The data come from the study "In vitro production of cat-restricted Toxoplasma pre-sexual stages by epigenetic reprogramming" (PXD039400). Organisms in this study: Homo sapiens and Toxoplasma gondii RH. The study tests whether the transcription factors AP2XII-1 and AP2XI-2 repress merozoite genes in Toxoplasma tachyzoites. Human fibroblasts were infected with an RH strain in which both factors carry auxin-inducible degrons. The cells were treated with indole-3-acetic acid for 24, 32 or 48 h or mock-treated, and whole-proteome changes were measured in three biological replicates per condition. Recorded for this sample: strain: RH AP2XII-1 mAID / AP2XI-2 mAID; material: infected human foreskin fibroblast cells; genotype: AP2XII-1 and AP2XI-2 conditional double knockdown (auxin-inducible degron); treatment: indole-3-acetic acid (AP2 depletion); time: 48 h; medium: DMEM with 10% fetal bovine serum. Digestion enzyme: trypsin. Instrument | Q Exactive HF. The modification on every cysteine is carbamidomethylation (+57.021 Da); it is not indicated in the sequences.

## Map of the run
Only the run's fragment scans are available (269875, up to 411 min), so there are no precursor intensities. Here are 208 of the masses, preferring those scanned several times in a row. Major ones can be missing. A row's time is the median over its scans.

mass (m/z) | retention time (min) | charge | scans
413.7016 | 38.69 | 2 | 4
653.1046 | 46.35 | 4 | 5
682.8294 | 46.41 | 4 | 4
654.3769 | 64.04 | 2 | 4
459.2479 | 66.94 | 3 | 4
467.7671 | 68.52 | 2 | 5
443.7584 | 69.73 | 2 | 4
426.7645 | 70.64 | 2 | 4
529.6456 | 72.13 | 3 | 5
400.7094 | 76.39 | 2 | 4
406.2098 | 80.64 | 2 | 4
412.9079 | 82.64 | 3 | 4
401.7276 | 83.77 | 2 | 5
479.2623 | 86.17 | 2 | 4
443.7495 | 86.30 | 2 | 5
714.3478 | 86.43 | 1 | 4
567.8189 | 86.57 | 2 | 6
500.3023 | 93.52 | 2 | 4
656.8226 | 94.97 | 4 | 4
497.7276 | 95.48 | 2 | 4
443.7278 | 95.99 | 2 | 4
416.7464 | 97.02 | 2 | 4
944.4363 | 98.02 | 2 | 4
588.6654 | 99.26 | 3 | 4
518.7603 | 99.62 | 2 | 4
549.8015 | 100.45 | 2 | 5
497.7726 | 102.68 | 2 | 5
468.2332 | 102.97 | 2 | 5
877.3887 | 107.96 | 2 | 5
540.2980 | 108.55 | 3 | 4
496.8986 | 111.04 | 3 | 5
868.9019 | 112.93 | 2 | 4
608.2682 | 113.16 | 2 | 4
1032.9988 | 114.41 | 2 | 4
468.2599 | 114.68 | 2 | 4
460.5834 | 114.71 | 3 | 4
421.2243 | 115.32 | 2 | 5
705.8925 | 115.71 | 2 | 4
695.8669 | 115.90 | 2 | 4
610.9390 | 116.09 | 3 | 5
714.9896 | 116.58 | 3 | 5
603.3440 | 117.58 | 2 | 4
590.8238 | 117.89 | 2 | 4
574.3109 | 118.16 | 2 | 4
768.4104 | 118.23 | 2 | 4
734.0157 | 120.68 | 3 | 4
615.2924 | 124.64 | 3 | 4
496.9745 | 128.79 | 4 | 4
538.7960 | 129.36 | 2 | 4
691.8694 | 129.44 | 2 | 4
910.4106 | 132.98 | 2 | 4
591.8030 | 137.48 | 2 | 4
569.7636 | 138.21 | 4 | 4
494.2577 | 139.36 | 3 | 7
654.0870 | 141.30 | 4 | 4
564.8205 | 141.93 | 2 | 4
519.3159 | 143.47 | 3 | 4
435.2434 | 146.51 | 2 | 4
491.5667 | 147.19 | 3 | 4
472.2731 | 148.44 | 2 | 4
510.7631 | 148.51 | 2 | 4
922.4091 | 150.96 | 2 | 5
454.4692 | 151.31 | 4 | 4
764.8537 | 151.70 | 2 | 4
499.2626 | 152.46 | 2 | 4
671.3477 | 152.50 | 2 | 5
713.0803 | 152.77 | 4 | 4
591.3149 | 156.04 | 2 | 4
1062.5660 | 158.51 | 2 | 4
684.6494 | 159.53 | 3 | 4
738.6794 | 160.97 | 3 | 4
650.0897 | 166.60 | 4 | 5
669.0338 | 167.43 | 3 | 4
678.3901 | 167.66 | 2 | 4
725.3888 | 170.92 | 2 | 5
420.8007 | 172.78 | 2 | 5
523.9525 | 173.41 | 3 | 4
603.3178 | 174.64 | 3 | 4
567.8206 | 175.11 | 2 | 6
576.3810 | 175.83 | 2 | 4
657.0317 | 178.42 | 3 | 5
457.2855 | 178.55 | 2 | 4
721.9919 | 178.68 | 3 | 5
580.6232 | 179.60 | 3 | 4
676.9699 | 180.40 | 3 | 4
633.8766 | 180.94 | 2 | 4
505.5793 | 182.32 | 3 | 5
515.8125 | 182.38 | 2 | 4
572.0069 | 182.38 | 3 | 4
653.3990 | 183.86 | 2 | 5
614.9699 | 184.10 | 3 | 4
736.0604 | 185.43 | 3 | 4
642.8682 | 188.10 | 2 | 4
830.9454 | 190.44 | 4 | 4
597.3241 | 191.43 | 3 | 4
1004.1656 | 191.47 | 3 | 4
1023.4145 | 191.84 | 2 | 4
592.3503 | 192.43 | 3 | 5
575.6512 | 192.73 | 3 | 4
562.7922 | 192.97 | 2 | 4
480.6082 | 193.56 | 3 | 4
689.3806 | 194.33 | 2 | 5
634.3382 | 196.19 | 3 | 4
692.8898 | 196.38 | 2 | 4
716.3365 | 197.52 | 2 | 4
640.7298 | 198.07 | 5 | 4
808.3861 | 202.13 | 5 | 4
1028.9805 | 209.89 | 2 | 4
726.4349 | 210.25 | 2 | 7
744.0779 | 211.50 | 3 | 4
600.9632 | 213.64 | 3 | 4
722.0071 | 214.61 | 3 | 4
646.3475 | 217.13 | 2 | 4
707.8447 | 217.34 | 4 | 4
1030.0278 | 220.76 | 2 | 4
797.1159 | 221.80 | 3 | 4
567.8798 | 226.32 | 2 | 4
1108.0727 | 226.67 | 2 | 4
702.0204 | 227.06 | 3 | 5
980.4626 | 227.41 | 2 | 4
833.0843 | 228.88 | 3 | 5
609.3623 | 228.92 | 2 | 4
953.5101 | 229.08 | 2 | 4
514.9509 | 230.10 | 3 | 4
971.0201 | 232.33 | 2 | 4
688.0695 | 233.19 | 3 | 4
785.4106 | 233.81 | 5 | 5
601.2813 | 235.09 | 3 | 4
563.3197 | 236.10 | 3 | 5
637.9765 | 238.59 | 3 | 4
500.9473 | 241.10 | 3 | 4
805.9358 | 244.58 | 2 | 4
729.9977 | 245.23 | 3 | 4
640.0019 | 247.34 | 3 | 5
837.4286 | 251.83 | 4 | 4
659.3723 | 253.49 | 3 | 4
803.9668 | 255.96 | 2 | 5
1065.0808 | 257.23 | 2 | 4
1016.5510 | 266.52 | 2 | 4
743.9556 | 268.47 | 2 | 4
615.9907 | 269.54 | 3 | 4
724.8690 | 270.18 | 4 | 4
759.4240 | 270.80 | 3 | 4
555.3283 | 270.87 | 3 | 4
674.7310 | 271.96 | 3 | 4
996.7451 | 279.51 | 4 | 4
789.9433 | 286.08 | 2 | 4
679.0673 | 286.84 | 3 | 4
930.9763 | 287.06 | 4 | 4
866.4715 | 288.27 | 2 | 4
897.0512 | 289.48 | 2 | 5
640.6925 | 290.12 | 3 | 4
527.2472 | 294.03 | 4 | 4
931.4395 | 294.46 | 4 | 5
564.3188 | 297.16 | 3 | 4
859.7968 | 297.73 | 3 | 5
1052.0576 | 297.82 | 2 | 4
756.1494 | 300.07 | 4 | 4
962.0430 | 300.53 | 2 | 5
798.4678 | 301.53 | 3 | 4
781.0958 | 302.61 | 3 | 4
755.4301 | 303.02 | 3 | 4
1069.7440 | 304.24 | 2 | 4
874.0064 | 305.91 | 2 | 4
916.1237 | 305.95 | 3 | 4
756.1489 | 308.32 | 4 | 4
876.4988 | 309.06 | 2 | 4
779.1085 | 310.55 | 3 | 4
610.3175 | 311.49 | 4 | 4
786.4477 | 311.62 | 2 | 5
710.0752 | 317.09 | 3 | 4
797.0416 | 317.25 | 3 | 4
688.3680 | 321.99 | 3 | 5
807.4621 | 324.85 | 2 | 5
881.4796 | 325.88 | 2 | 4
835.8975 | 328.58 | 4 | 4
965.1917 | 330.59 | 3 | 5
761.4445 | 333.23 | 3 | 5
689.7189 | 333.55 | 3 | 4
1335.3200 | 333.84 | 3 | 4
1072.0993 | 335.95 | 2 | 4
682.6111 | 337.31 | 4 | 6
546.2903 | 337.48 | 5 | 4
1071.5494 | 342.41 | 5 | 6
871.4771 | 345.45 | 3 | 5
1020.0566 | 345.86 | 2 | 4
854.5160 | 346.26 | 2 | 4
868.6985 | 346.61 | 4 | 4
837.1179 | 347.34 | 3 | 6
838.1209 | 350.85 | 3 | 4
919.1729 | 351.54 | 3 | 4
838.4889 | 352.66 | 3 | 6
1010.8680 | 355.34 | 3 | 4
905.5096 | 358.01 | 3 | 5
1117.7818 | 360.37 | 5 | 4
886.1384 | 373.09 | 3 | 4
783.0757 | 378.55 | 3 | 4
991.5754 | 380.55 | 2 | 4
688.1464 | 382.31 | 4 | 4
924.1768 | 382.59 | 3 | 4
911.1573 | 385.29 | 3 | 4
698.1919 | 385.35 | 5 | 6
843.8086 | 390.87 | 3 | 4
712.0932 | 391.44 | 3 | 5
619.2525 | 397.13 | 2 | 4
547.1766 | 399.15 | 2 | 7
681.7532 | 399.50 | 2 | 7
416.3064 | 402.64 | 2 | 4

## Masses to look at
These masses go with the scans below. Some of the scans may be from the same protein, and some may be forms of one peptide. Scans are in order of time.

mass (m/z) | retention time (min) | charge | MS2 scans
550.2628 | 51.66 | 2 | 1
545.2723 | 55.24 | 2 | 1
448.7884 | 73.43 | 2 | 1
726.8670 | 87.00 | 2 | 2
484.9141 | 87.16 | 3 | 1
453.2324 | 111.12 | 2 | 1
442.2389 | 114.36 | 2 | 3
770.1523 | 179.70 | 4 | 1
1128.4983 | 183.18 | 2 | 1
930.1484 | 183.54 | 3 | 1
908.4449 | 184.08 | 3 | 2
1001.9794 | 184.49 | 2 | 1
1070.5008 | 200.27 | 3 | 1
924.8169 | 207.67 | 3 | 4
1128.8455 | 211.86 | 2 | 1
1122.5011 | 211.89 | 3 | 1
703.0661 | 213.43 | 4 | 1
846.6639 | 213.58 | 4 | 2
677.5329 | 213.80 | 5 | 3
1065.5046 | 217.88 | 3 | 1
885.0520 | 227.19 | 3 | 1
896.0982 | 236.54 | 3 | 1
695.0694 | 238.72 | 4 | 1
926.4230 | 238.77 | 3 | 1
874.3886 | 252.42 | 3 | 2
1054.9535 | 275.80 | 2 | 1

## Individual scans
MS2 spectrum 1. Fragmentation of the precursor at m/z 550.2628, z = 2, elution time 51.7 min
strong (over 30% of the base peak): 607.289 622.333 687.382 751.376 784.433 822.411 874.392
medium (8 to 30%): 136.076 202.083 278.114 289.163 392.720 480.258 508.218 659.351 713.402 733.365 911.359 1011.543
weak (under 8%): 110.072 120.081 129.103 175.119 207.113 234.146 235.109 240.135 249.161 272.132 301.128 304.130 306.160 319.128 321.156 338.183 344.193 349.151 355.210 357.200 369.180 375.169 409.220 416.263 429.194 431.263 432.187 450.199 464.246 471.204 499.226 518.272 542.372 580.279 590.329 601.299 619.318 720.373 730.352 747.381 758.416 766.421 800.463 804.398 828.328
Best candidate: GGYAEAAAAYR
How sure: 99%
Fragment matches: 136.076 -> immonium Y | 175.119 -> y1 | 207.113 -> int. YA-CO | 235.109 -> int. YA | 278.114 -> b3 | 321.156 -> y2-NH3 | 338.183 -> y2 | 349.151 -> b4 | 409.220 -> y3 | 480.258 -> y4 | 622.333 -> y6 | 733.365 -> y7-H2O | 751.376 -> y7 | 804.398 -> y8-H2O | 822.411 -> y8
Probable co-eluting peptide: SNLPPSSIAGR, charge 2, m/z 549.80; its peaks: 202.083 -> b2 | 416.263 -> y4 | 590.329 -> y6 | 687.382 -> y7 | 784.433 -> y8

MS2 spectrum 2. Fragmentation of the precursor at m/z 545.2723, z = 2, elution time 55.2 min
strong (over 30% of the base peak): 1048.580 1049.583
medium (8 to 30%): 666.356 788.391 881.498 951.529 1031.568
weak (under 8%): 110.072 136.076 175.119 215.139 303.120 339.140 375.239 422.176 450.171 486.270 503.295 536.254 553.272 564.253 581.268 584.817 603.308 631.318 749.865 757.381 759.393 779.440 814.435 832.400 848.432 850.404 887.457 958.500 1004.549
Best candidate: MAVGQLDEAR
How sure: 90%
Fragment matches: 175.119 -> y1 | 603.308 -> y5 | 788.391 -> y7 | 887.457 -> y8 | 958.500 -> y9

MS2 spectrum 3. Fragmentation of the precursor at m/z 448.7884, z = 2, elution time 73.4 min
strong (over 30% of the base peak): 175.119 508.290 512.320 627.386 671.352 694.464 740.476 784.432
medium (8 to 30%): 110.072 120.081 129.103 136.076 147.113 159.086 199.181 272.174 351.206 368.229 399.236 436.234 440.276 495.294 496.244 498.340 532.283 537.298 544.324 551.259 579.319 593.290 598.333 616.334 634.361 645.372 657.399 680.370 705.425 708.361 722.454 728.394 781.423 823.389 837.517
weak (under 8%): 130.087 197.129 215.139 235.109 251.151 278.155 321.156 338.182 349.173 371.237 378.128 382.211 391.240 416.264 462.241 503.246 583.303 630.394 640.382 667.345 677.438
Best candidate: RLELPLR
How sure: 99%
Fragment matches: 175.119 -> y1 | 368.229 -> y3-NH3 | 371.237 -> a3 | 382.211 -> b3-NH3 | 399.236 -> b3 | 440.276 -> p-NH3++ | 495.294 -> b4-NH3 | 498.340 -> y4 | 512.320 -> b4 | 627.386 -> y5 | 694.464 -> a6 | 705.425 -> b6-NH3 | 722.454 -> b6 | 740.476 -> y6

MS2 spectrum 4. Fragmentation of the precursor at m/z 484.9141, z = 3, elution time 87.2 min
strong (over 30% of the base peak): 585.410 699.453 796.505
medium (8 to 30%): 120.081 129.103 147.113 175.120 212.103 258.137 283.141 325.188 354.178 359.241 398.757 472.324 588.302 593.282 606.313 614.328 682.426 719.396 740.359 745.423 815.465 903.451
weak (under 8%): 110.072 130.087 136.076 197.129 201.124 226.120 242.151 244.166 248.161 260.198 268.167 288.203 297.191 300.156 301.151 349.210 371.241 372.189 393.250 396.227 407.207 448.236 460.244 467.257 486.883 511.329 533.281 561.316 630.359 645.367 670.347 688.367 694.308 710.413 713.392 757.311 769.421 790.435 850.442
Best candidate: LGEFSEAIEQTTK
How sure: 90%
Fragment matches: 120.081 -> immonium F | 129.103 -> y1-H2O | 130.087 -> y1-NH3 | 147.113 -> y1 | 248.161 -> y2 | 300.156 -> b3 | 349.210 -> y3 | 460.244 -> y8++ | 588.302 -> y5-H2O | 606.313 -> y5 | 719.396 -> y6 | 790.435 -> y7

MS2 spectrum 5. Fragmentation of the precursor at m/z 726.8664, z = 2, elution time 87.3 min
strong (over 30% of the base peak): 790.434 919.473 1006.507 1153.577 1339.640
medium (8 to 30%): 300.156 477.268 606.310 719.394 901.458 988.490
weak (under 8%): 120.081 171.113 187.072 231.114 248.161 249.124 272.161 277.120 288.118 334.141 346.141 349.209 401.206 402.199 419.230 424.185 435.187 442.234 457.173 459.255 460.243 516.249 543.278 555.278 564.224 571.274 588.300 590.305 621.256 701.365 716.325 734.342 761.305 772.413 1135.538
Same neutral mass as scan 4, at another charge and at about the same time. The peaks in common include scan 4's b3, y2, y3, y5, y6, y7 and y8++.
Best candidate: LGEFSEAIEQTTK
How sure: 99%
Fragment matches: 120.081 -> immonium F | 171.113 -> b2 | 187.072 -> int. GE | 248.161 -> y2 | 249.124 -> int. EF-CO | 272.161 -> a3 | 277.120 -> int. EF | 288.118 -> int. SEA | 300.156 -> b3 | 334.141 -> int. GEF | 349.209 -> y3 | 401.206 -> int. SEAI | 435.187 -> int. FSEA | 442.234 -> int. AIEQ | 459.255 -> y4-H2O | 460.243 -> y8++ | 477.268 -> y4 | 516.249 -> b5-H2O | 588.300 -> y5-H2O | 606.310 -> y5 | 716.325 -> b7-H2O | 719.394 -> y6 | 734.342 -> b7 | 790.434 -> y7 | 901.458 -> y8-H2O | 919.473 -> y8 | 988.490 -> y9-H2O | 1006.507 -> y9 | 1153.577 -> y10 | 1339.640 -> y12

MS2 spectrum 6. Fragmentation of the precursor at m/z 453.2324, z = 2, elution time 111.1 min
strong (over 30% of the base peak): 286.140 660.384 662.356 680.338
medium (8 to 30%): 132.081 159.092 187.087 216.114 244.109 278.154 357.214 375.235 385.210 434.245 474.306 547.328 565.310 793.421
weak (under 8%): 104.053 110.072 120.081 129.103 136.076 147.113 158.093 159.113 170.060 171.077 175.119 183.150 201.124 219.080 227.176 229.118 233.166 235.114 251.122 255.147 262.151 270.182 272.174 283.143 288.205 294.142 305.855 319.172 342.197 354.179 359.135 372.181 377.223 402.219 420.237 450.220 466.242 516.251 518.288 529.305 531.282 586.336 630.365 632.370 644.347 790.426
Best candidate: GWDLGVMK
How sure: 99%
Fragment matches: 104.053 -> immonium M | 129.103 -> y1-H2O | 147.113 -> y1 | 159.092 -> immonium W | 216.114 -> a2 | 244.109 -> b2 | 270.182 -> int. LGV | 278.154 -> y2 | 286.140 -> int. DLG | 359.135 -> b3 | 377.223 -> y3 | 385.210 -> int. DLGV | 434.245 -> y4 | 547.328 -> y5 | 644.347 -> y6-H2O | 662.356 -> y6

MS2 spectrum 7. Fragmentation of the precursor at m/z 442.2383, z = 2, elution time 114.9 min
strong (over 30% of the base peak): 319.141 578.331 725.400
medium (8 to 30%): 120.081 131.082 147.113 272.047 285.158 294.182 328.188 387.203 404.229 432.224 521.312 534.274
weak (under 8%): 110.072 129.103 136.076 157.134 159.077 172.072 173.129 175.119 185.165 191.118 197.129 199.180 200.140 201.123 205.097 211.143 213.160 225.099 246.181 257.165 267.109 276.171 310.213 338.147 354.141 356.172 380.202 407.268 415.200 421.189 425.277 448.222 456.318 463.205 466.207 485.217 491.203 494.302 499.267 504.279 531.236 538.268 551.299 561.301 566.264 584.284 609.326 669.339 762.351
Best candidate: SAFGNIFK
How sure: 99%
Fragment matches: 120.081 -> immonium F | 129.103 -> y1-H2O | 131.082 -> a2 | 147.113 -> y1 | 159.077 -> b2 | 172.072 -> int. GN | 205.097 -> int. FG | 276.171 -> y2-H2O | 285.158 -> int. GNI | 294.182 -> y2 | 319.141 -> int. FGN | 407.268 -> y3 | 432.224 -> int. FGNI | 504.279 -> y4-NH3 | 521.312 -> y4 | 561.301 -> y5-NH3 | 578.331 -> y5 | 725.400 -> y6

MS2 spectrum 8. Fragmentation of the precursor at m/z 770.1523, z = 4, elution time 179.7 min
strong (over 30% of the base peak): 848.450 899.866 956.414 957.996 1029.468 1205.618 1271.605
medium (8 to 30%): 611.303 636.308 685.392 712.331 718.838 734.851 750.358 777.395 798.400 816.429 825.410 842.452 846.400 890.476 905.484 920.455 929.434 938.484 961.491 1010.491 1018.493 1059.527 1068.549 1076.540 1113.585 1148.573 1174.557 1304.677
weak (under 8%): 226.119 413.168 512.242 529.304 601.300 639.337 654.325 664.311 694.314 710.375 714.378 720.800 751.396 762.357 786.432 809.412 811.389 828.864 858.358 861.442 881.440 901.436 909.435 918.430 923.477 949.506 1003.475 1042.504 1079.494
Best candidate: ILKEGDGPQPQPGEEVVVHYTGTLLDGTK
How sure: 90%
Fragment matches: 639.337 -> b6-NH3 | 786.432 -> y8-H2O | 811.389 -> b23+++ | 816.429 -> y15++ | 905.484 -> y9 | 938.484 -> b9 | 957.996 -> y18++ | 1068.549 -> y10 | 1205.618 -> y11 | 1304.677 -> y12

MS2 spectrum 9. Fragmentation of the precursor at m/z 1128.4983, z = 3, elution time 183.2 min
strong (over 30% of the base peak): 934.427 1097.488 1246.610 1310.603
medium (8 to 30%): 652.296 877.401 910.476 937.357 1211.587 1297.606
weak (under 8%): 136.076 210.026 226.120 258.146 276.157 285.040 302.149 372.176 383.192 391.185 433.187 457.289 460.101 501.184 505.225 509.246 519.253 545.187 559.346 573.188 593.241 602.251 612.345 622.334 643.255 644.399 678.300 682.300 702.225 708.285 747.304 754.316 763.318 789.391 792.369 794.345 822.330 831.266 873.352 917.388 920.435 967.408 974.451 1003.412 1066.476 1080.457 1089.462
Best candidate: VIPGFMM[Oxidation]QGGDFTNGDGTGGESIYGPQFNDEK as its M+2 isotope
How sure: 35%
Alternatives: VIPGFM[Oxidation]MQGGDFTNGDGTGGESIYGPQFNDEK as its M+2 isotope [35%]; VIPGFM[Oxidation]MQGGDFTN[Deamidated]GDGTGGESIYGPQFNDEK as its M+1 isotope [15%]; VIP[Oxidation]GFMMQGGDFTNGDGTGGESIYGPQFNDEK as its M+2 isotope [5%]
Fragment matches (best match): 136.076 -> immonium Y | 226.120 -> int. PQ | 258.146 -> y2-H2O | 276.157 -> y2 | 302.149 -> int. PGF | 391.185 -> y3 | 505.225 -> y4 | 652.296 -> y5 | 708.285 -> int. PGFMM[Oxidation]Q | 763.318 -> y6-NH3 | 792.369 -> b7 | 877.401 -> y7 | 917.388 -> y8-NH3 | 920.435 -> b8 | 934.427 -> y8 | 1080.457 -> y9-NH3 | 1097.488 -> y9 | 1297.606 -> y11

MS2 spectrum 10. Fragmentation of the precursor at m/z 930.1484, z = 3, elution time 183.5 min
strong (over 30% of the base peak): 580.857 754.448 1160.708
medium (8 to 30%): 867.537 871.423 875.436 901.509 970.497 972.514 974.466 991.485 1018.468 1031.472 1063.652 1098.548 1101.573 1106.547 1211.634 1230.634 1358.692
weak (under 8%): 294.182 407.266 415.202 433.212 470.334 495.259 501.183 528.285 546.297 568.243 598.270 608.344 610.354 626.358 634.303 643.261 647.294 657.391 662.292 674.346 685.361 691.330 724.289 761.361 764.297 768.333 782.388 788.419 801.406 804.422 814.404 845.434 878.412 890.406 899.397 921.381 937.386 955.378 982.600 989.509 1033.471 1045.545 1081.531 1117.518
Best candidate: AM[Oxidation]LTIQPDYGYGASGSPPVIPPNSVLK
How sure: 90%
Fragment matches: 294.182 -> int. PPV | 407.266 -> int. PPVI | 415.202 -> b4-H2O | 433.212 -> b4 | 495.259 -> int. PPNSV | 528.285 -> b5-H2O | 546.297 -> b5 | 580.857 -> y11++ | 608.344 -> int. PPNSVL | 610.354 -> b6-CH4SO | 657.391 -> y6 | 754.448 -> y7 | 867.537 -> y8 | 1063.652 -> y10 | 1160.708 -> y11

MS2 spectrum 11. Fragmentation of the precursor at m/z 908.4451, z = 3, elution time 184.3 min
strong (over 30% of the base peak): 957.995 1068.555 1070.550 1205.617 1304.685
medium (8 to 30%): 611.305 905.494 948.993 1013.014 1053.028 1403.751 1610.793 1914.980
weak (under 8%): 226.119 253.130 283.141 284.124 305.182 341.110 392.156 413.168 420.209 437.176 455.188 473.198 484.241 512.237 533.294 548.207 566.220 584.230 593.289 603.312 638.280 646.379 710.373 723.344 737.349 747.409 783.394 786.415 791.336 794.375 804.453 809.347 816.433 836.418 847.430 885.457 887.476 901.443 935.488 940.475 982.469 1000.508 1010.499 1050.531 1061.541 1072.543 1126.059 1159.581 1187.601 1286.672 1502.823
Against scan 8, the neutral mass is about 354.27 Da lighter. The peaks in common include that scan's y9, y10, y11, y12, y15++ and y18++. Moved by the same mass: that scan's b9 to 584.230 (b6 here).
Best candidate: EGDGPQPQPGEEVVVHYTGTLLDGTK
How sure: 99%
Fragment matches: 226.119 -> int. PQ | 283.141 -> int. GPQ | 284.124 -> int. PGE | 305.182 -> y3 | 341.110 -> b4-H2O | 413.168 -> int. PGEE | 420.209 -> y4 | 512.237 -> int. PGEEV | 533.294 -> y5 | 566.220 -> b6-H2O | 584.230 -> b6 | 603.312 -> y11++ | 611.305 -> int. PGEEVV | 638.280 -> int. PQPGEE | 646.379 -> y6 | 791.336 -> b8-H2O | 804.453 -> y8 | 809.347 -> b8 | 816.433 -> y15++ | 887.476 -> y9-H2O | 905.494 -> y9 | 948.993 -> y18-H2O++ | 957.995 -> y18++ | 1013.014 -> y19-H2O++ | 1061.541 -> y20-H2O++ | 1068.555 -> y10 | 1070.550 -> y20++ | 1126.059 -> y21-NH3++ | 1187.601 -> y11-H2O | 1205.617 -> y11 | 1286.672 -> y12-H2O | 1304.685 -> y12 | 1403.751 -> y13 | 1502.823 -> y14 | 1914.980 -> y18

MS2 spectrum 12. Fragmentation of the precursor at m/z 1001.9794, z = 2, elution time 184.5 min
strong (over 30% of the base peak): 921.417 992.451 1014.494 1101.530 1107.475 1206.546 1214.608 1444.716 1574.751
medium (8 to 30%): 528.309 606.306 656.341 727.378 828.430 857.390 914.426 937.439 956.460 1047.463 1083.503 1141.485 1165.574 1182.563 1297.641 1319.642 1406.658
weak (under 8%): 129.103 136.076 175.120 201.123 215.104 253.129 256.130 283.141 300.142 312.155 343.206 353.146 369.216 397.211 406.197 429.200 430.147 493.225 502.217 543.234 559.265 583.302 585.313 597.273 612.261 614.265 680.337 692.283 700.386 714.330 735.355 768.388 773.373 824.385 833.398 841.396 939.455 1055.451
Best candidate: VDVDPASIVDAGEEISSGDK
How sure: 99%
Fragment matches: 129.103 -> y1-H2O | 201.123 -> int. SI | 215.104 -> b2 | 256.130 -> int. PAS | 312.155 -> int. VDP | 369.216 -> int. PASI | 406.197 -> y4 | 429.200 -> b4 | 493.225 -> y5 | 606.306 -> y6 | 735.355 -> y7 | 921.417 -> y9 | 992.451 -> y10 | 1107.475 -> y11 | 1206.546 -> y12 | 1319.642 -> y13 | 1406.658 -> y14 | 1574.751 -> y16

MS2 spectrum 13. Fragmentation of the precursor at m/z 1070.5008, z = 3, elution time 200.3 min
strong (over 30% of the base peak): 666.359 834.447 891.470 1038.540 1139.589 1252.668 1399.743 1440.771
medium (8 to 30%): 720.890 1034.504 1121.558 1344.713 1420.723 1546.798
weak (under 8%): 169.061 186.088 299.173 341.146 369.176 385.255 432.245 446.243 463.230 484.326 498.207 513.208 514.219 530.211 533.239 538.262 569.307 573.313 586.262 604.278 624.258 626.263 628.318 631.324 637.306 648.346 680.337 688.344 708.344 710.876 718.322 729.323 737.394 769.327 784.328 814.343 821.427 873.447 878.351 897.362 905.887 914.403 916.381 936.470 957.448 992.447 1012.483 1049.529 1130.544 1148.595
Best candidate: GQLSM[Oxidation]ANCGPNTNSSQFFITFGPAPHLDGK
How sure: 99%
Fragment matches: 169.061 -> b2-NH3 | 186.088 -> b2 | 299.173 -> b3 | 369.176 -> b4-NH3 | 432.245 -> y4 | 446.243 -> y9++ | 463.230 -> int. PHLD | 533.239 -> b5 | 569.307 -> y5 | 586.262 -> b6-H2O | 604.278 -> b6 | 631.324 -> int. PAPHLD | 648.346 -> y6-H2O | 666.359 -> y6 | 718.322 -> b7 | 737.394 -> y7 | 834.447 -> y8 | 878.351 -> b8 | 891.470 -> y9 | 1038.540 -> y10 | 1139.589 -> y11 | 1252.668 -> y12 | 1399.743 -> y13 | 1546.798 -> y14

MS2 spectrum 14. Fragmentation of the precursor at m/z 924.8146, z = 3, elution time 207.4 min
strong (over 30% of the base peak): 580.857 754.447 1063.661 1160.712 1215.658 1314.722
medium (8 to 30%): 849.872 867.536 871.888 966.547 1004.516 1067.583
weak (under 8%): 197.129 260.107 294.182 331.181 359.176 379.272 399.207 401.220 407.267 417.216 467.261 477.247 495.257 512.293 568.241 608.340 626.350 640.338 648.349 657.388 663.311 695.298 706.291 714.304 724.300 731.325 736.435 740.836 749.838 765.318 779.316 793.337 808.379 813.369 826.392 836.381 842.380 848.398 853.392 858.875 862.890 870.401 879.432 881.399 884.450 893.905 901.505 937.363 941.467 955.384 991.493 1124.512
Compared with scan 10, this peptide measures about 16.00 Da lighter. The peaks in common include that scan's y6, y7, y8, y10, y11 and y11++. Moved by the same mass: that scan's b4 to 417.216.
Best candidate: AMLTIQPDYGYGASGSPPVIPPNSVLK
How sure: 60%
Alternatives: none of these [40%]
Fragment matches: 197.129 -> int. PV | 294.182 -> int. PPV | 399.207 -> b4-H2O | 407.267 -> int. PPVI | 417.216 -> b4 | 495.257 -> int. PPNSV | 512.293 -> b5-H2O | 580.857 -> y11++ | 608.340 -> int. PPNSVL | 640.338 -> b6-H2O | 657.388 -> y6 | 736.435 -> y7-H2O | 754.447 -> y7 | 867.536 -> y8 | 1063.661 -> y10 | 1160.712 -> y11

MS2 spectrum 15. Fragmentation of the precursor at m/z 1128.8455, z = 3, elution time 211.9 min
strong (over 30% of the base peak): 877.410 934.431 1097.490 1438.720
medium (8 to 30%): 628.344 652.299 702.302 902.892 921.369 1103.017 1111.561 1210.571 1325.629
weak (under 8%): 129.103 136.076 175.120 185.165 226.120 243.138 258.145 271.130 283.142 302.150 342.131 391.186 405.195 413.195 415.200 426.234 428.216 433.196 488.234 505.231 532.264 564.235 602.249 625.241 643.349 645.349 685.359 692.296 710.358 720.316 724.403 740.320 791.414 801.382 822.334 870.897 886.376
Best candidate: VIPGFMM[Oxidation]QGGDFTNGDGTGGESIYGPQFNDEK as its M+3 isotope
How sure: 60%
Alternatives: VIPGFMM[Oxidation]QGGDFTN[Deamidated]GDGTGGESIYGPQFNDEK as its M+2 isotope [25%]; VIPGFM[Oxidation]MQGGDFTNGDGTGGESIYGPQFNDEK as its M+3 isotope [5%]; none of these [10%]
Fragment matches (best match): 129.103 -> y1-H2O | 136.076 -> immonium Y | 185.165 -> a2 | 226.120 -> int. PQ | 258.145 -> y2-H2O | 283.142 -> int. GPQ | 302.150 -> int. PGF | 391.186 -> y3 | 433.196 -> int. PGFM | 505.231 -> y4 | 645.349 -> b6 | 652.299 -> y5 | 877.410 -> y7 | 934.431 -> y8 | 1097.490 -> y9 | 1210.571 -> y10

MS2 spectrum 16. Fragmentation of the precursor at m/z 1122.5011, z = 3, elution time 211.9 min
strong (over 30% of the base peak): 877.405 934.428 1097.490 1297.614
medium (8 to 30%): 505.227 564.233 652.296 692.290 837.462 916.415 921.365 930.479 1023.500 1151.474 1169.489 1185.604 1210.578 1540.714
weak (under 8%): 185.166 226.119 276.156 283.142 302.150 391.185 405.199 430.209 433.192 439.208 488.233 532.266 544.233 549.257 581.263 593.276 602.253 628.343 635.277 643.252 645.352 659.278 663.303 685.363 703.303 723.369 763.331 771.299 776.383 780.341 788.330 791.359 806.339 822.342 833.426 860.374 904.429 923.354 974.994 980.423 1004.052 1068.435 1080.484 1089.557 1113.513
Best candidate: VIPGFMMQGGDFTNGDGTGGESIYGPQFNDEK
How sure: 90%
Fragment matches: 185.166 -> a2 | 226.119 -> int. PQ | 276.156 -> y2 | 283.142 -> int. GPQ | 302.150 -> int. PGF | 391.185 -> y3 | 430.209 -> y7-H2O++ | 433.192 -> int. PGFM | 439.208 -> y7++ | 505.227 -> y4 | 549.257 -> y9++ | 564.233 -> int. PGFMM | 635.277 -> y5-NH3 | 645.352 -> b6 | 652.296 -> y5 | 692.290 -> int. PGFMMQ | 763.331 -> y6-NH3 | 776.383 -> b7 | 780.341 -> y6 | 860.374 -> y7-NH3 | 877.405 -> y7 | 904.429 -> b8 | 916.415 -> y8-H2O | 934.428 -> y8 | 1080.484 -> y9-NH3 | 1097.490 -> y9 | 1210.578 -> y10 | 1297.614 -> y11 | 1540.714 -> y14

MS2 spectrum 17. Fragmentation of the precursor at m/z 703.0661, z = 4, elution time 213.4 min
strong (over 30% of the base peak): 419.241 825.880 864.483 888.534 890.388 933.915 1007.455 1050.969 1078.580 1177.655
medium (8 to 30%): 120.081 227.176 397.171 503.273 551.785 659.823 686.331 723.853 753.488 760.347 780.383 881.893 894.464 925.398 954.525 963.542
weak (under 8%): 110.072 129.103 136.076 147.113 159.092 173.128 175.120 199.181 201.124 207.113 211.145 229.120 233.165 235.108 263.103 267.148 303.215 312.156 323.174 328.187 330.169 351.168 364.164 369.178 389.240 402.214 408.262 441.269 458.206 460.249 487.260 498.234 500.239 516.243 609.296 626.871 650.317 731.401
Best candidate: EGLDFFSFSENW[Dioxidation]TDEEREQQKR
How sure: 90%
Fragment matches: 120.081 -> immonium F | 159.092 -> immonium W | 175.120 -> y1 | 201.124 -> int. LD-CO | 207.113 -> int. FS-CO | 229.120 -> int. LD | 235.108 -> int. FS | 263.103 -> int. DF | 303.215 -> y2 | 397.171 -> b4-H2O | 487.260 -> y7++ | 551.785 -> y8++ | 609.296 -> y9++ | 659.823 -> y10++ | 760.347 -> y11-NH3++ | 825.880 -> y12++ | 881.893 -> y13-NH3++ | 933.915 -> y14++ | 1007.455 -> y15++ | 1050.969 -> y16++

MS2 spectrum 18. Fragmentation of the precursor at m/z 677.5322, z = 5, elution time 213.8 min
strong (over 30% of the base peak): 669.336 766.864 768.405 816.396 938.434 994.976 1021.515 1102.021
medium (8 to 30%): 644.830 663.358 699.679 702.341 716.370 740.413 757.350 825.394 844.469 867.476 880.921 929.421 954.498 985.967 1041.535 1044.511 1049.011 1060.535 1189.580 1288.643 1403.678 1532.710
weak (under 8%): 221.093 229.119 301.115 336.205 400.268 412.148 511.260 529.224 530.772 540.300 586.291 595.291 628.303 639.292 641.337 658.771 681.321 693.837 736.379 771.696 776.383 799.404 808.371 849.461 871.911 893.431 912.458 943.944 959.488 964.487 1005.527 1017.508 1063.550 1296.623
Best candidate: HVVFGEVVEGQDVLDEVEDVETDKSNDRPK
How sure: 99%
Fragment matches: 229.119 -> int. EV | 301.115 -> int. GQD | 336.205 -> b3 | 400.268 -> y3 | 530.772 -> y9++ | 540.300 -> b5 | 586.291 -> y10-H2O++ | 595.291 -> y10++ | 641.337 -> a6 | 644.830 -> y11++ | 669.336 -> b6 | 693.837 -> y12-NH3++ | 702.341 -> y12++ | 716.370 -> y6 | 740.413 -> a7 | 766.864 -> y13++ | 768.405 -> b7 | 816.396 -> y14++ | 844.469 -> y7 | 849.461 -> b8-H2O | 867.476 -> b8 | 871.911 -> y15-H2O++ | 880.921 -> y15++ | 929.421 -> y16-H2O++ | 938.434 -> y16++ | 959.488 -> y8 | 985.967 -> y17-H2O++ | 994.976 -> y17++ | 1044.511 -> y18++ | 1060.535 -> y9 | 1102.021 -> y19++ | 1189.580 -> y10 | 1288.643 -> y11 | 1296.623 -> b12 | 1403.678 -> y12 | 1532.710 -> y13

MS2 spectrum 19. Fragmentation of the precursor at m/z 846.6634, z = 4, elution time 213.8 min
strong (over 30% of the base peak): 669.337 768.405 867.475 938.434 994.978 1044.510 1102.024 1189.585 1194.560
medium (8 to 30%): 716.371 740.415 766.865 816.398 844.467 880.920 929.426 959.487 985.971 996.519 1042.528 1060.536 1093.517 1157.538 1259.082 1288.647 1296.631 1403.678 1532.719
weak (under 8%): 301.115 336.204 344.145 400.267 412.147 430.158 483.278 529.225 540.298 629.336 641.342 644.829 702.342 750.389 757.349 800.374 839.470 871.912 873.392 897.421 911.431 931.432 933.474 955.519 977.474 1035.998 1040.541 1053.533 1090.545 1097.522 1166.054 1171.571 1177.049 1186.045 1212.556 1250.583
Same neutral mass as scan 18, in a different charge state and at about the same time. Recurring here: that scan's y13, y13++, y14++, y15++, y16++, y17++, y18++ and y19++.
Best candidate: HVVFGEVVEGQDVLDEVEDVETDKSNDRPK
How sure: 99%
Fragment matches: 301.115 -> int. GQD | 336.204 -> b3 | 344.145 -> int. DEV | 400.267 -> y3 | 430.158 -> int. EGQD | 540.298 -> b5 | 629.336 -> y5 | 641.342 -> a6 | 644.829 -> y11++ | 669.337 -> b6 | 702.342 -> y12++ | 716.371 -> y6 | 740.415 -> a7 | 750.389 -> b7-H2O | 766.865 -> y13++ | 768.405 -> b7 | 816.398 -> y14++ | 844.467 -> y7 | 867.475 -> b8 | 871.912 -> y15-H2O++ | 880.920 -> y15++ | 929.426 -> y16-H2O++ | 938.434 -> y16++ | 959.487 -> y8 | 985.971 -> y17-H2O++ | 994.978 -> y17++ | 996.519 -> b9 | 1035.998 -> y18-NH3++ | 1042.528 -> y9-H2O | 1044.510 -> y18++ | 1053.533 -> b10 | 1060.536 -> y9 | 1093.517 -> y19-NH3++ | 1102.024 -> y19++ | 1157.538 -> y20-NH3++ | 1166.054 -> y20++ | 1171.571 -> y10-H2O | 1186.045 -> y21-NH3++ | 1189.585 -> y10 | 1194.560 -> y21++ | 1250.583 -> y22-NH3++ | 1259.082 -> y22++ | 1288.647 -> y11 | 1296.631 -> b12 | 1403.678 -> y12 | 1532.719 -> y13

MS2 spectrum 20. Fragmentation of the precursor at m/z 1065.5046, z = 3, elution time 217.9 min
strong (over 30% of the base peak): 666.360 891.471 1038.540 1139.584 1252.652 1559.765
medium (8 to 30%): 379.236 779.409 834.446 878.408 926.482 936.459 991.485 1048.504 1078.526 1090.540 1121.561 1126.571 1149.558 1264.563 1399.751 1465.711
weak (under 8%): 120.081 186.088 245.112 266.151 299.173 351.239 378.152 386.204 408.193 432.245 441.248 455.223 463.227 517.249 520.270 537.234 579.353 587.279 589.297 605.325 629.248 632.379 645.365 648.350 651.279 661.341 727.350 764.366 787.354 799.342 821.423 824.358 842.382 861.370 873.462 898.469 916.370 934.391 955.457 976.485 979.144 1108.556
Best candidate: GQLSMANCGPNTNSSQFFITFGPAPHLDGK as its M+1 isotope
How sure: 85%
Alternatives: none of these [15%]
Fragment matches: 120.081 -> immonium F | 186.088 -> b2 | 266.151 -> int. PAP | 299.173 -> b3 | 386.204 -> b4 | 432.245 -> y4 | 517.249 -> b5 | 648.350 -> y6-H2O | 666.360 -> y6 | 834.446 -> y8 | 873.462 -> y9-H2O | 891.471 -> y9 | 1038.540 -> y10 | 1121.561 -> y11-H2O | 1139.584 -> y11 | 1399.751 -> y13

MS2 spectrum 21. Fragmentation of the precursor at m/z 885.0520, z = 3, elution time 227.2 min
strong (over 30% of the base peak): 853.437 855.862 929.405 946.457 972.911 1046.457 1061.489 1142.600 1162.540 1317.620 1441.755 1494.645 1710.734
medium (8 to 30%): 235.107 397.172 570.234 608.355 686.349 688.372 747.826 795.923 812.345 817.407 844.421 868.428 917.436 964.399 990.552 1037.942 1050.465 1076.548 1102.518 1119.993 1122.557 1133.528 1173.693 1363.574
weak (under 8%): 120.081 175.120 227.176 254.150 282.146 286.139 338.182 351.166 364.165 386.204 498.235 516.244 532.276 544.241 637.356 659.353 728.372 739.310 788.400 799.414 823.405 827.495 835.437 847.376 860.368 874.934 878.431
Compared with scan 17, the neutral mass is about 156.10 Da lighter. Moved by the same mass, divided by the ion's charge: scan 17's y12++ to 747.826 (y11++ here), y14++ to 855.862 (y13++ here), y15++ to 929.405 (y14++ here), y16++ to 972.911 (y15++ here).
Best candidate: EGLDFFSFSENW[Dioxidation]TDEEREQQK
How sure: 90%
Fragment matches: 120.081 -> immonium F | 235.107 -> int. FS | 282.146 -> b3-H2O | 286.139 -> int. GLD | 386.204 -> y3-NH3 | 397.172 -> b4-H2O | 532.276 -> y4 | 544.241 -> b5-H2O | 688.372 -> y5 | 739.310 -> y11-NH3++ | 747.826 -> y11++ | 799.414 -> y6-H2O | 812.345 -> y12++ | 817.407 -> y6 | 855.862 -> y13++ | 929.405 -> y14++ | 946.457 -> y7 | 964.399 -> y15-NH3++ | 972.911 -> y15++ | 1037.942 -> y16-NH3++ | 1046.457 -> y16++ | 1061.489 -> y8 | 1119.993 -> y17++ | 1162.540 -> y9 | 1363.574 -> y10-NH3 | 1494.645 -> y11 | 1710.734 -> y13

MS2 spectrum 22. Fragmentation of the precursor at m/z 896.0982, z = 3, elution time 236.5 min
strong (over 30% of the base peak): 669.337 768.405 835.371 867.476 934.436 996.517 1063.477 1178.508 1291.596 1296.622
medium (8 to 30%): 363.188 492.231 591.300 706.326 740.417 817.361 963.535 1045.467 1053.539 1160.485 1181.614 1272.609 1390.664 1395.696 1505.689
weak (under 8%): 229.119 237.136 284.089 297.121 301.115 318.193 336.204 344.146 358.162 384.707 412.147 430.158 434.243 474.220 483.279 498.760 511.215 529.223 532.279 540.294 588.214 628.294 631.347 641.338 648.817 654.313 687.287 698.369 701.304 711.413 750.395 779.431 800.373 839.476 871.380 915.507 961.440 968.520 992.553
Compared with scan 19, this peptide measures about 697.35 Da lighter. The peaks in common include scan 19's b3, b5, b6, b7, b8, b9, b10 and b12. Moved by the same mass: that scan's y9 to 363.188 (y3 here), y10 to 492.231 (y4 here), y11 to 591.300 (y5 here), y12 to 706.326 (y6 here), y13 to 835.371 (y7 here).
Best candidate: HVVFGEVVEGQDVLDEVEDVETDK
How sure: 99%
Fragment matches: 229.119 -> int. EV | 237.136 -> b2 | 301.115 -> int. GQD | 318.193 -> b3-H2O | 336.204 -> b3 | 344.146 -> int. DEV | 358.162 -> int. LDE | 363.188 -> y3 | 384.707 -> b7++ | 430.158 -> int. EGQD | 434.243 -> b8++ | 474.220 -> y4-H2O | 492.231 -> y4 | 498.760 -> b9++ | 540.294 -> b5 | 591.300 -> y5 | 641.338 -> a6 | 648.817 -> b12++ | 669.337 -> b6 | 706.326 -> y6 | 750.395 -> b7-H2O | 768.405 -> b7 | 835.371 -> y7 | 839.476 -> a8 | 867.476 -> b8 | 934.436 -> y8 | 968.520 -> a9 | 996.517 -> b9 | 1045.467 -> y9-H2O | 1053.539 -> b10 | 1063.477 -> y9 | 1178.508 -> y10 | 1291.596 -> y11 | 1296.622 -> b12 | 1390.664 -> y12 | 1395.696 -> b13 | 1505.689 -> y13

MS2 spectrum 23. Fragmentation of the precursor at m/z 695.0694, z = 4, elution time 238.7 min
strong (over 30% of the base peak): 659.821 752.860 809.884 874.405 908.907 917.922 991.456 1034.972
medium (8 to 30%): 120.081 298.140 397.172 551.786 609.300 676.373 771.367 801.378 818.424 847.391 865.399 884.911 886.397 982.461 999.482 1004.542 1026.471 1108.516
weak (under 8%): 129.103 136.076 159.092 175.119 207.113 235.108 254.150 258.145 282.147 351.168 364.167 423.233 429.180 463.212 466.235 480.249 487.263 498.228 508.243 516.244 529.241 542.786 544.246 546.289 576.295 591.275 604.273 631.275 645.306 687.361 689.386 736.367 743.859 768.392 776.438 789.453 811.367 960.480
Compared with scan 17, the neutral mass is about 31.99 Da lighter. Shared peaks include scan 17's y1, y7++, y8++, y9++ and y10++. Shifted by that mass, divided by the ion's charge: scan 17's y12++ to 809.884, y14++ to 917.922, y15++ to 991.456, y16++ to 1034.972.
Best candidate: EGLDFFSFSENWTDEEREQQKR
How sure: 99%
Fragment matches: 120.081 -> immonium F | 159.092 -> immonium W | 175.119 -> y1 | 207.113 -> int. FS-CO | 235.108 -> int. FS | 282.147 -> b3-H2O | 397.172 -> b4-H2O | 487.263 -> y7++ | 544.246 -> b5-H2O | 551.786 -> y8++ | 609.300 -> y9++ | 659.821 -> y10++ | 743.859 -> y11-H2O++ | 752.860 -> y11++ | 801.378 -> y12-NH3++ | 809.884 -> y12++ | 865.399 -> y13-H2O++ | 874.405 -> y13++ | 917.922 -> y14++ | 991.456 -> y15++ | 1034.972 -> y16++ | 1108.516 -> y17++

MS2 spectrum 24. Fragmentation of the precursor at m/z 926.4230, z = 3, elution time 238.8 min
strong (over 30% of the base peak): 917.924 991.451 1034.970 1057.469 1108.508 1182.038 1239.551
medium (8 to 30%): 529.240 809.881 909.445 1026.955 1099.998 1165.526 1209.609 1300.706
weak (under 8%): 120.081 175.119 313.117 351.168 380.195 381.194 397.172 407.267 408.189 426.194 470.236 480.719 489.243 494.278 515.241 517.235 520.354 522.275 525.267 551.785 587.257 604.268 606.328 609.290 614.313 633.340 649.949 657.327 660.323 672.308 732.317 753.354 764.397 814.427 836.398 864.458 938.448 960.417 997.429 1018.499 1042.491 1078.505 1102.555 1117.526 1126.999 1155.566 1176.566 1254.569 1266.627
The same neutral mass as scan 23, at another charge and at about the same time. The peaks in common include that scan's y1, y8++, y9++, y12++, y14++, y15++, y16++ and y17++.
Best candidate: EGLDFFSFSENWTDEEREQQKR
How sure: 90%
Fragment matches: 120.081 -> immonium F | 175.119 -> y1 | 397.172 -> b4-H2O | 551.785 -> y8++ | 609.290 -> y9++ | 809.881 -> y12++ | 917.924 -> y14++ | 991.451 -> y15++ | 1034.970 -> y16++ | 1099.998 -> y17-NH3++ | 1102.555 -> y8 | 1108.508 -> y17++ | 1182.038 -> y18++ | 1239.551 -> y19++

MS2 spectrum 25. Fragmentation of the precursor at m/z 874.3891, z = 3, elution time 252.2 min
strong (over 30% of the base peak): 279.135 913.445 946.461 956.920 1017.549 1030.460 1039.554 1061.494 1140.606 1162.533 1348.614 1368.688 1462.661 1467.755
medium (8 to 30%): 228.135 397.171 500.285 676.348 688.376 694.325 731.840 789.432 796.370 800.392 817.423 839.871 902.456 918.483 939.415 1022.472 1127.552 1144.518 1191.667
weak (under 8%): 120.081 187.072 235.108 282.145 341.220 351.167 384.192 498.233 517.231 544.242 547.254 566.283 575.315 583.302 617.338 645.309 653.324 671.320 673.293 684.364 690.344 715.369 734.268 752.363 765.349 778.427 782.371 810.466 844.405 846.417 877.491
Against scan 21, this peptide measures about 31.99 Da lighter. The peaks in common include scan 21's y5, y6, y7, y8 and y9. Shifted by that mass, divided by the ion's charge: scan 21's y11 to 1462.661, y11++ to 731.840, y13++ to 839.871, y15++ to 956.920.
Best candidate: EGLDFFSFSENWTDEEREQQK
How sure: 99%
Fragment matches: 120.081 -> immonium F | 187.072 -> b2 | 235.108 -> int. FS | 282.145 -> b3-H2O | 397.171 -> b4-H2O | 544.242 -> b5-H2O | 688.376 -> y5 | 731.840 -> y11++ | 800.392 -> y6-NH3 | 817.423 -> y6 | 839.871 -> y13++ | 946.461 -> y7 | 956.920 -> y15++ | 1030.460 -> b9 | 1061.494 -> y8 | 1144.518 -> y9-H2O | 1162.533 -> y9 | 1348.614 -> y10 | 1462.661 -> y11

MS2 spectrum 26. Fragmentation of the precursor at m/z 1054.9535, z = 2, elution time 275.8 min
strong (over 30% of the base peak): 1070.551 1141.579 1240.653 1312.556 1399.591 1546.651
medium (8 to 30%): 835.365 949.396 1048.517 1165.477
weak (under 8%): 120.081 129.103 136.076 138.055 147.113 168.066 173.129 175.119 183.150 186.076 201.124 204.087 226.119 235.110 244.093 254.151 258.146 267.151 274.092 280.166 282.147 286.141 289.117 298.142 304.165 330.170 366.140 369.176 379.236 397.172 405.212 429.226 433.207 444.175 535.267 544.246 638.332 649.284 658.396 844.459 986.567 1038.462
Best candidate: EGLDFFSFSENWTDEER as its M+1 isotope
How sure: 99%
Fragment matches: 120.081 -> immonium F | 175.119 -> y1 | 282.147 -> b3-H2O | 286.141 -> int. GLD | 304.165 -> y2 | 397.172 -> b4-H2O | 433.207 -> y3 | 544.246 -> b5-H2O | 649.284 -> y5 | 835.365 -> y6 | 949.396 -> y7 | 1165.477 -> y9 | 1312.556 -> y10 | 1399.591 -> y11 | 1546.651 -> y12

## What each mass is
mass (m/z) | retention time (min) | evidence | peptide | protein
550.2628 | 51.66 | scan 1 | GGYAEAAAAYR | peptidylprolyl isomerase (A0A0F7UVG4)
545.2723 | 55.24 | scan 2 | MAVGQLDEAR | peptidylprolyl isomerase (A0A0F7UVG4)
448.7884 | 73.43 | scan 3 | RLELPLR | peptidylprolyl isomerase (A0A0F7UVG4)
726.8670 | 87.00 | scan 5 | LGEFSEAIEQTTK | peptidylprolyl isomerase (A0A0F7UVG4)
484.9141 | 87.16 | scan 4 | LGEFSEAIEQTTK | peptidylprolyl isomerase (A0A0F7UVG4)
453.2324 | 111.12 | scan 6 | GWDLGVMK | peptidylprolyl isomerase (A0A0F7UVG4)
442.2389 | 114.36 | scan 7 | SAFGNIFK | peptidylprolyl isomerase (A0A0F7UVG4)
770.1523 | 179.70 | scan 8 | ILKEGDGPQPQPGEEVVVHYTGTLLDGTK | peptidylprolyl isomerase (A0A0F7UVG4)
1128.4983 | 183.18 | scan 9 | VIPGFMM[Oxidation]QGGDFTNGDGTGGESIYGPQFNDEK as its M+2 isotope (modification uncertain) | peptidylprolyl isomerase (A0A0F7UVG4)
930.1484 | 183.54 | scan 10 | AM[Oxidation]LTIQPDYGYGASGSPPVIPPNSVLK | peptidylprolyl isomerase (A0A0F7UVG4)
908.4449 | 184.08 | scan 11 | EGDGPQPQPGEEVVVHYTGTLLDGTK | peptidylprolyl isomerase (A0A0F7UVG4)
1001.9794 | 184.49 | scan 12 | VDVDPASIVDAGEEISSGDK | peptidylprolyl isomerase (A0A0F7UVG4)
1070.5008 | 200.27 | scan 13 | GQLSM[Oxidation]ANCGPNTNSSQFFITFGPAPHLDGK | peptidylprolyl isomerase (A0A0F7UVG4)
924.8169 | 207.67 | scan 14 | AMLTIQPDYGYGASGSPPVIPPNSVLK (uncertain) | peptidylprolyl isomerase (A0A0F7UVG4), if the peptide is right
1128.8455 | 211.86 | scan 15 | VIPGFMM[Oxidation]QGGDFTNGDGTGGESIYGPQFNDEK as its M+3 isotope (modification uncertain) | peptidylprolyl isomerase (A0A0F7UVG4)
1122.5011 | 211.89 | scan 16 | VIPGFMMQGGDFTNGDGTGGESIYGPQFNDEK | peptidylprolyl isomerase (A0A0F7UVG4)
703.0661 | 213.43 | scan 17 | EGLDFFSFSENW[Dioxidation]TDEEREQQKR | peptidylprolyl isomerase (A0A0F7UVG4)
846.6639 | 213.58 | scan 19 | HVVFGEVVEGQDVLDEVEDVETDKSNDRPK | peptidylprolyl isomerase (A0A0F7UVG4)
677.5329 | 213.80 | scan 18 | HVVFGEVVEGQDVLDEVEDVETDKSNDRPK | peptidylprolyl isomerase (A0A0F7UVG4)
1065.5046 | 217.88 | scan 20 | GQLSMANCGPNTNSSQFFITFGPAPHLDGK as its M+1 isotope | peptidylprolyl isomerase (A0A0F7UVG4)
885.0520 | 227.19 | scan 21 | EGLDFFSFSENW[Dioxidation]TDEEREQQK | peptidylprolyl isomerase (A0A0F7UVG4)
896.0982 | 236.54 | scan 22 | HVVFGEVVEGQDVLDEVEDVETDK | peptidylprolyl isomerase (A0A0F7UVG4)
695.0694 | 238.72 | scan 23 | EGLDFFSFSENWTDEEREQQKR | peptidylprolyl isomerase (A0A0F7UVG4)
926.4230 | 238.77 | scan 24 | EGLDFFSFSENWTDEEREQQKR | peptidylprolyl isomerase (A0A0F7UVG4)
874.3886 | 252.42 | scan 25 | EGLDFFSFSENWTDEEREQQK | peptidylprolyl isomerase (A0A0F7UVG4)
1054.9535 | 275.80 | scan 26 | EGLDFFSFSENWTDEER as its M+1 isotope | peptidylprolyl isomerase (A0A0F7UVG4)

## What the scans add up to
- Scans 1, 2, 3, 4, 5, 6, 7, 8, 9, 10, 11, 12, 13, 15, 16, 17, 18, 19, 20, 21, 22, 23, 24, 25 and 26: 17 peptides of peptidylprolyl isomerase (BN1205_032190, A0A0F7UVG4, Toxoplasma gondii). These scans cover residues 25-44, 50-78, 101-108, 115-141, 182-220, 230-242, 262-271, 307-314, 409-440 and 449-508 of its 521 residues. Scan 14 may belong here too.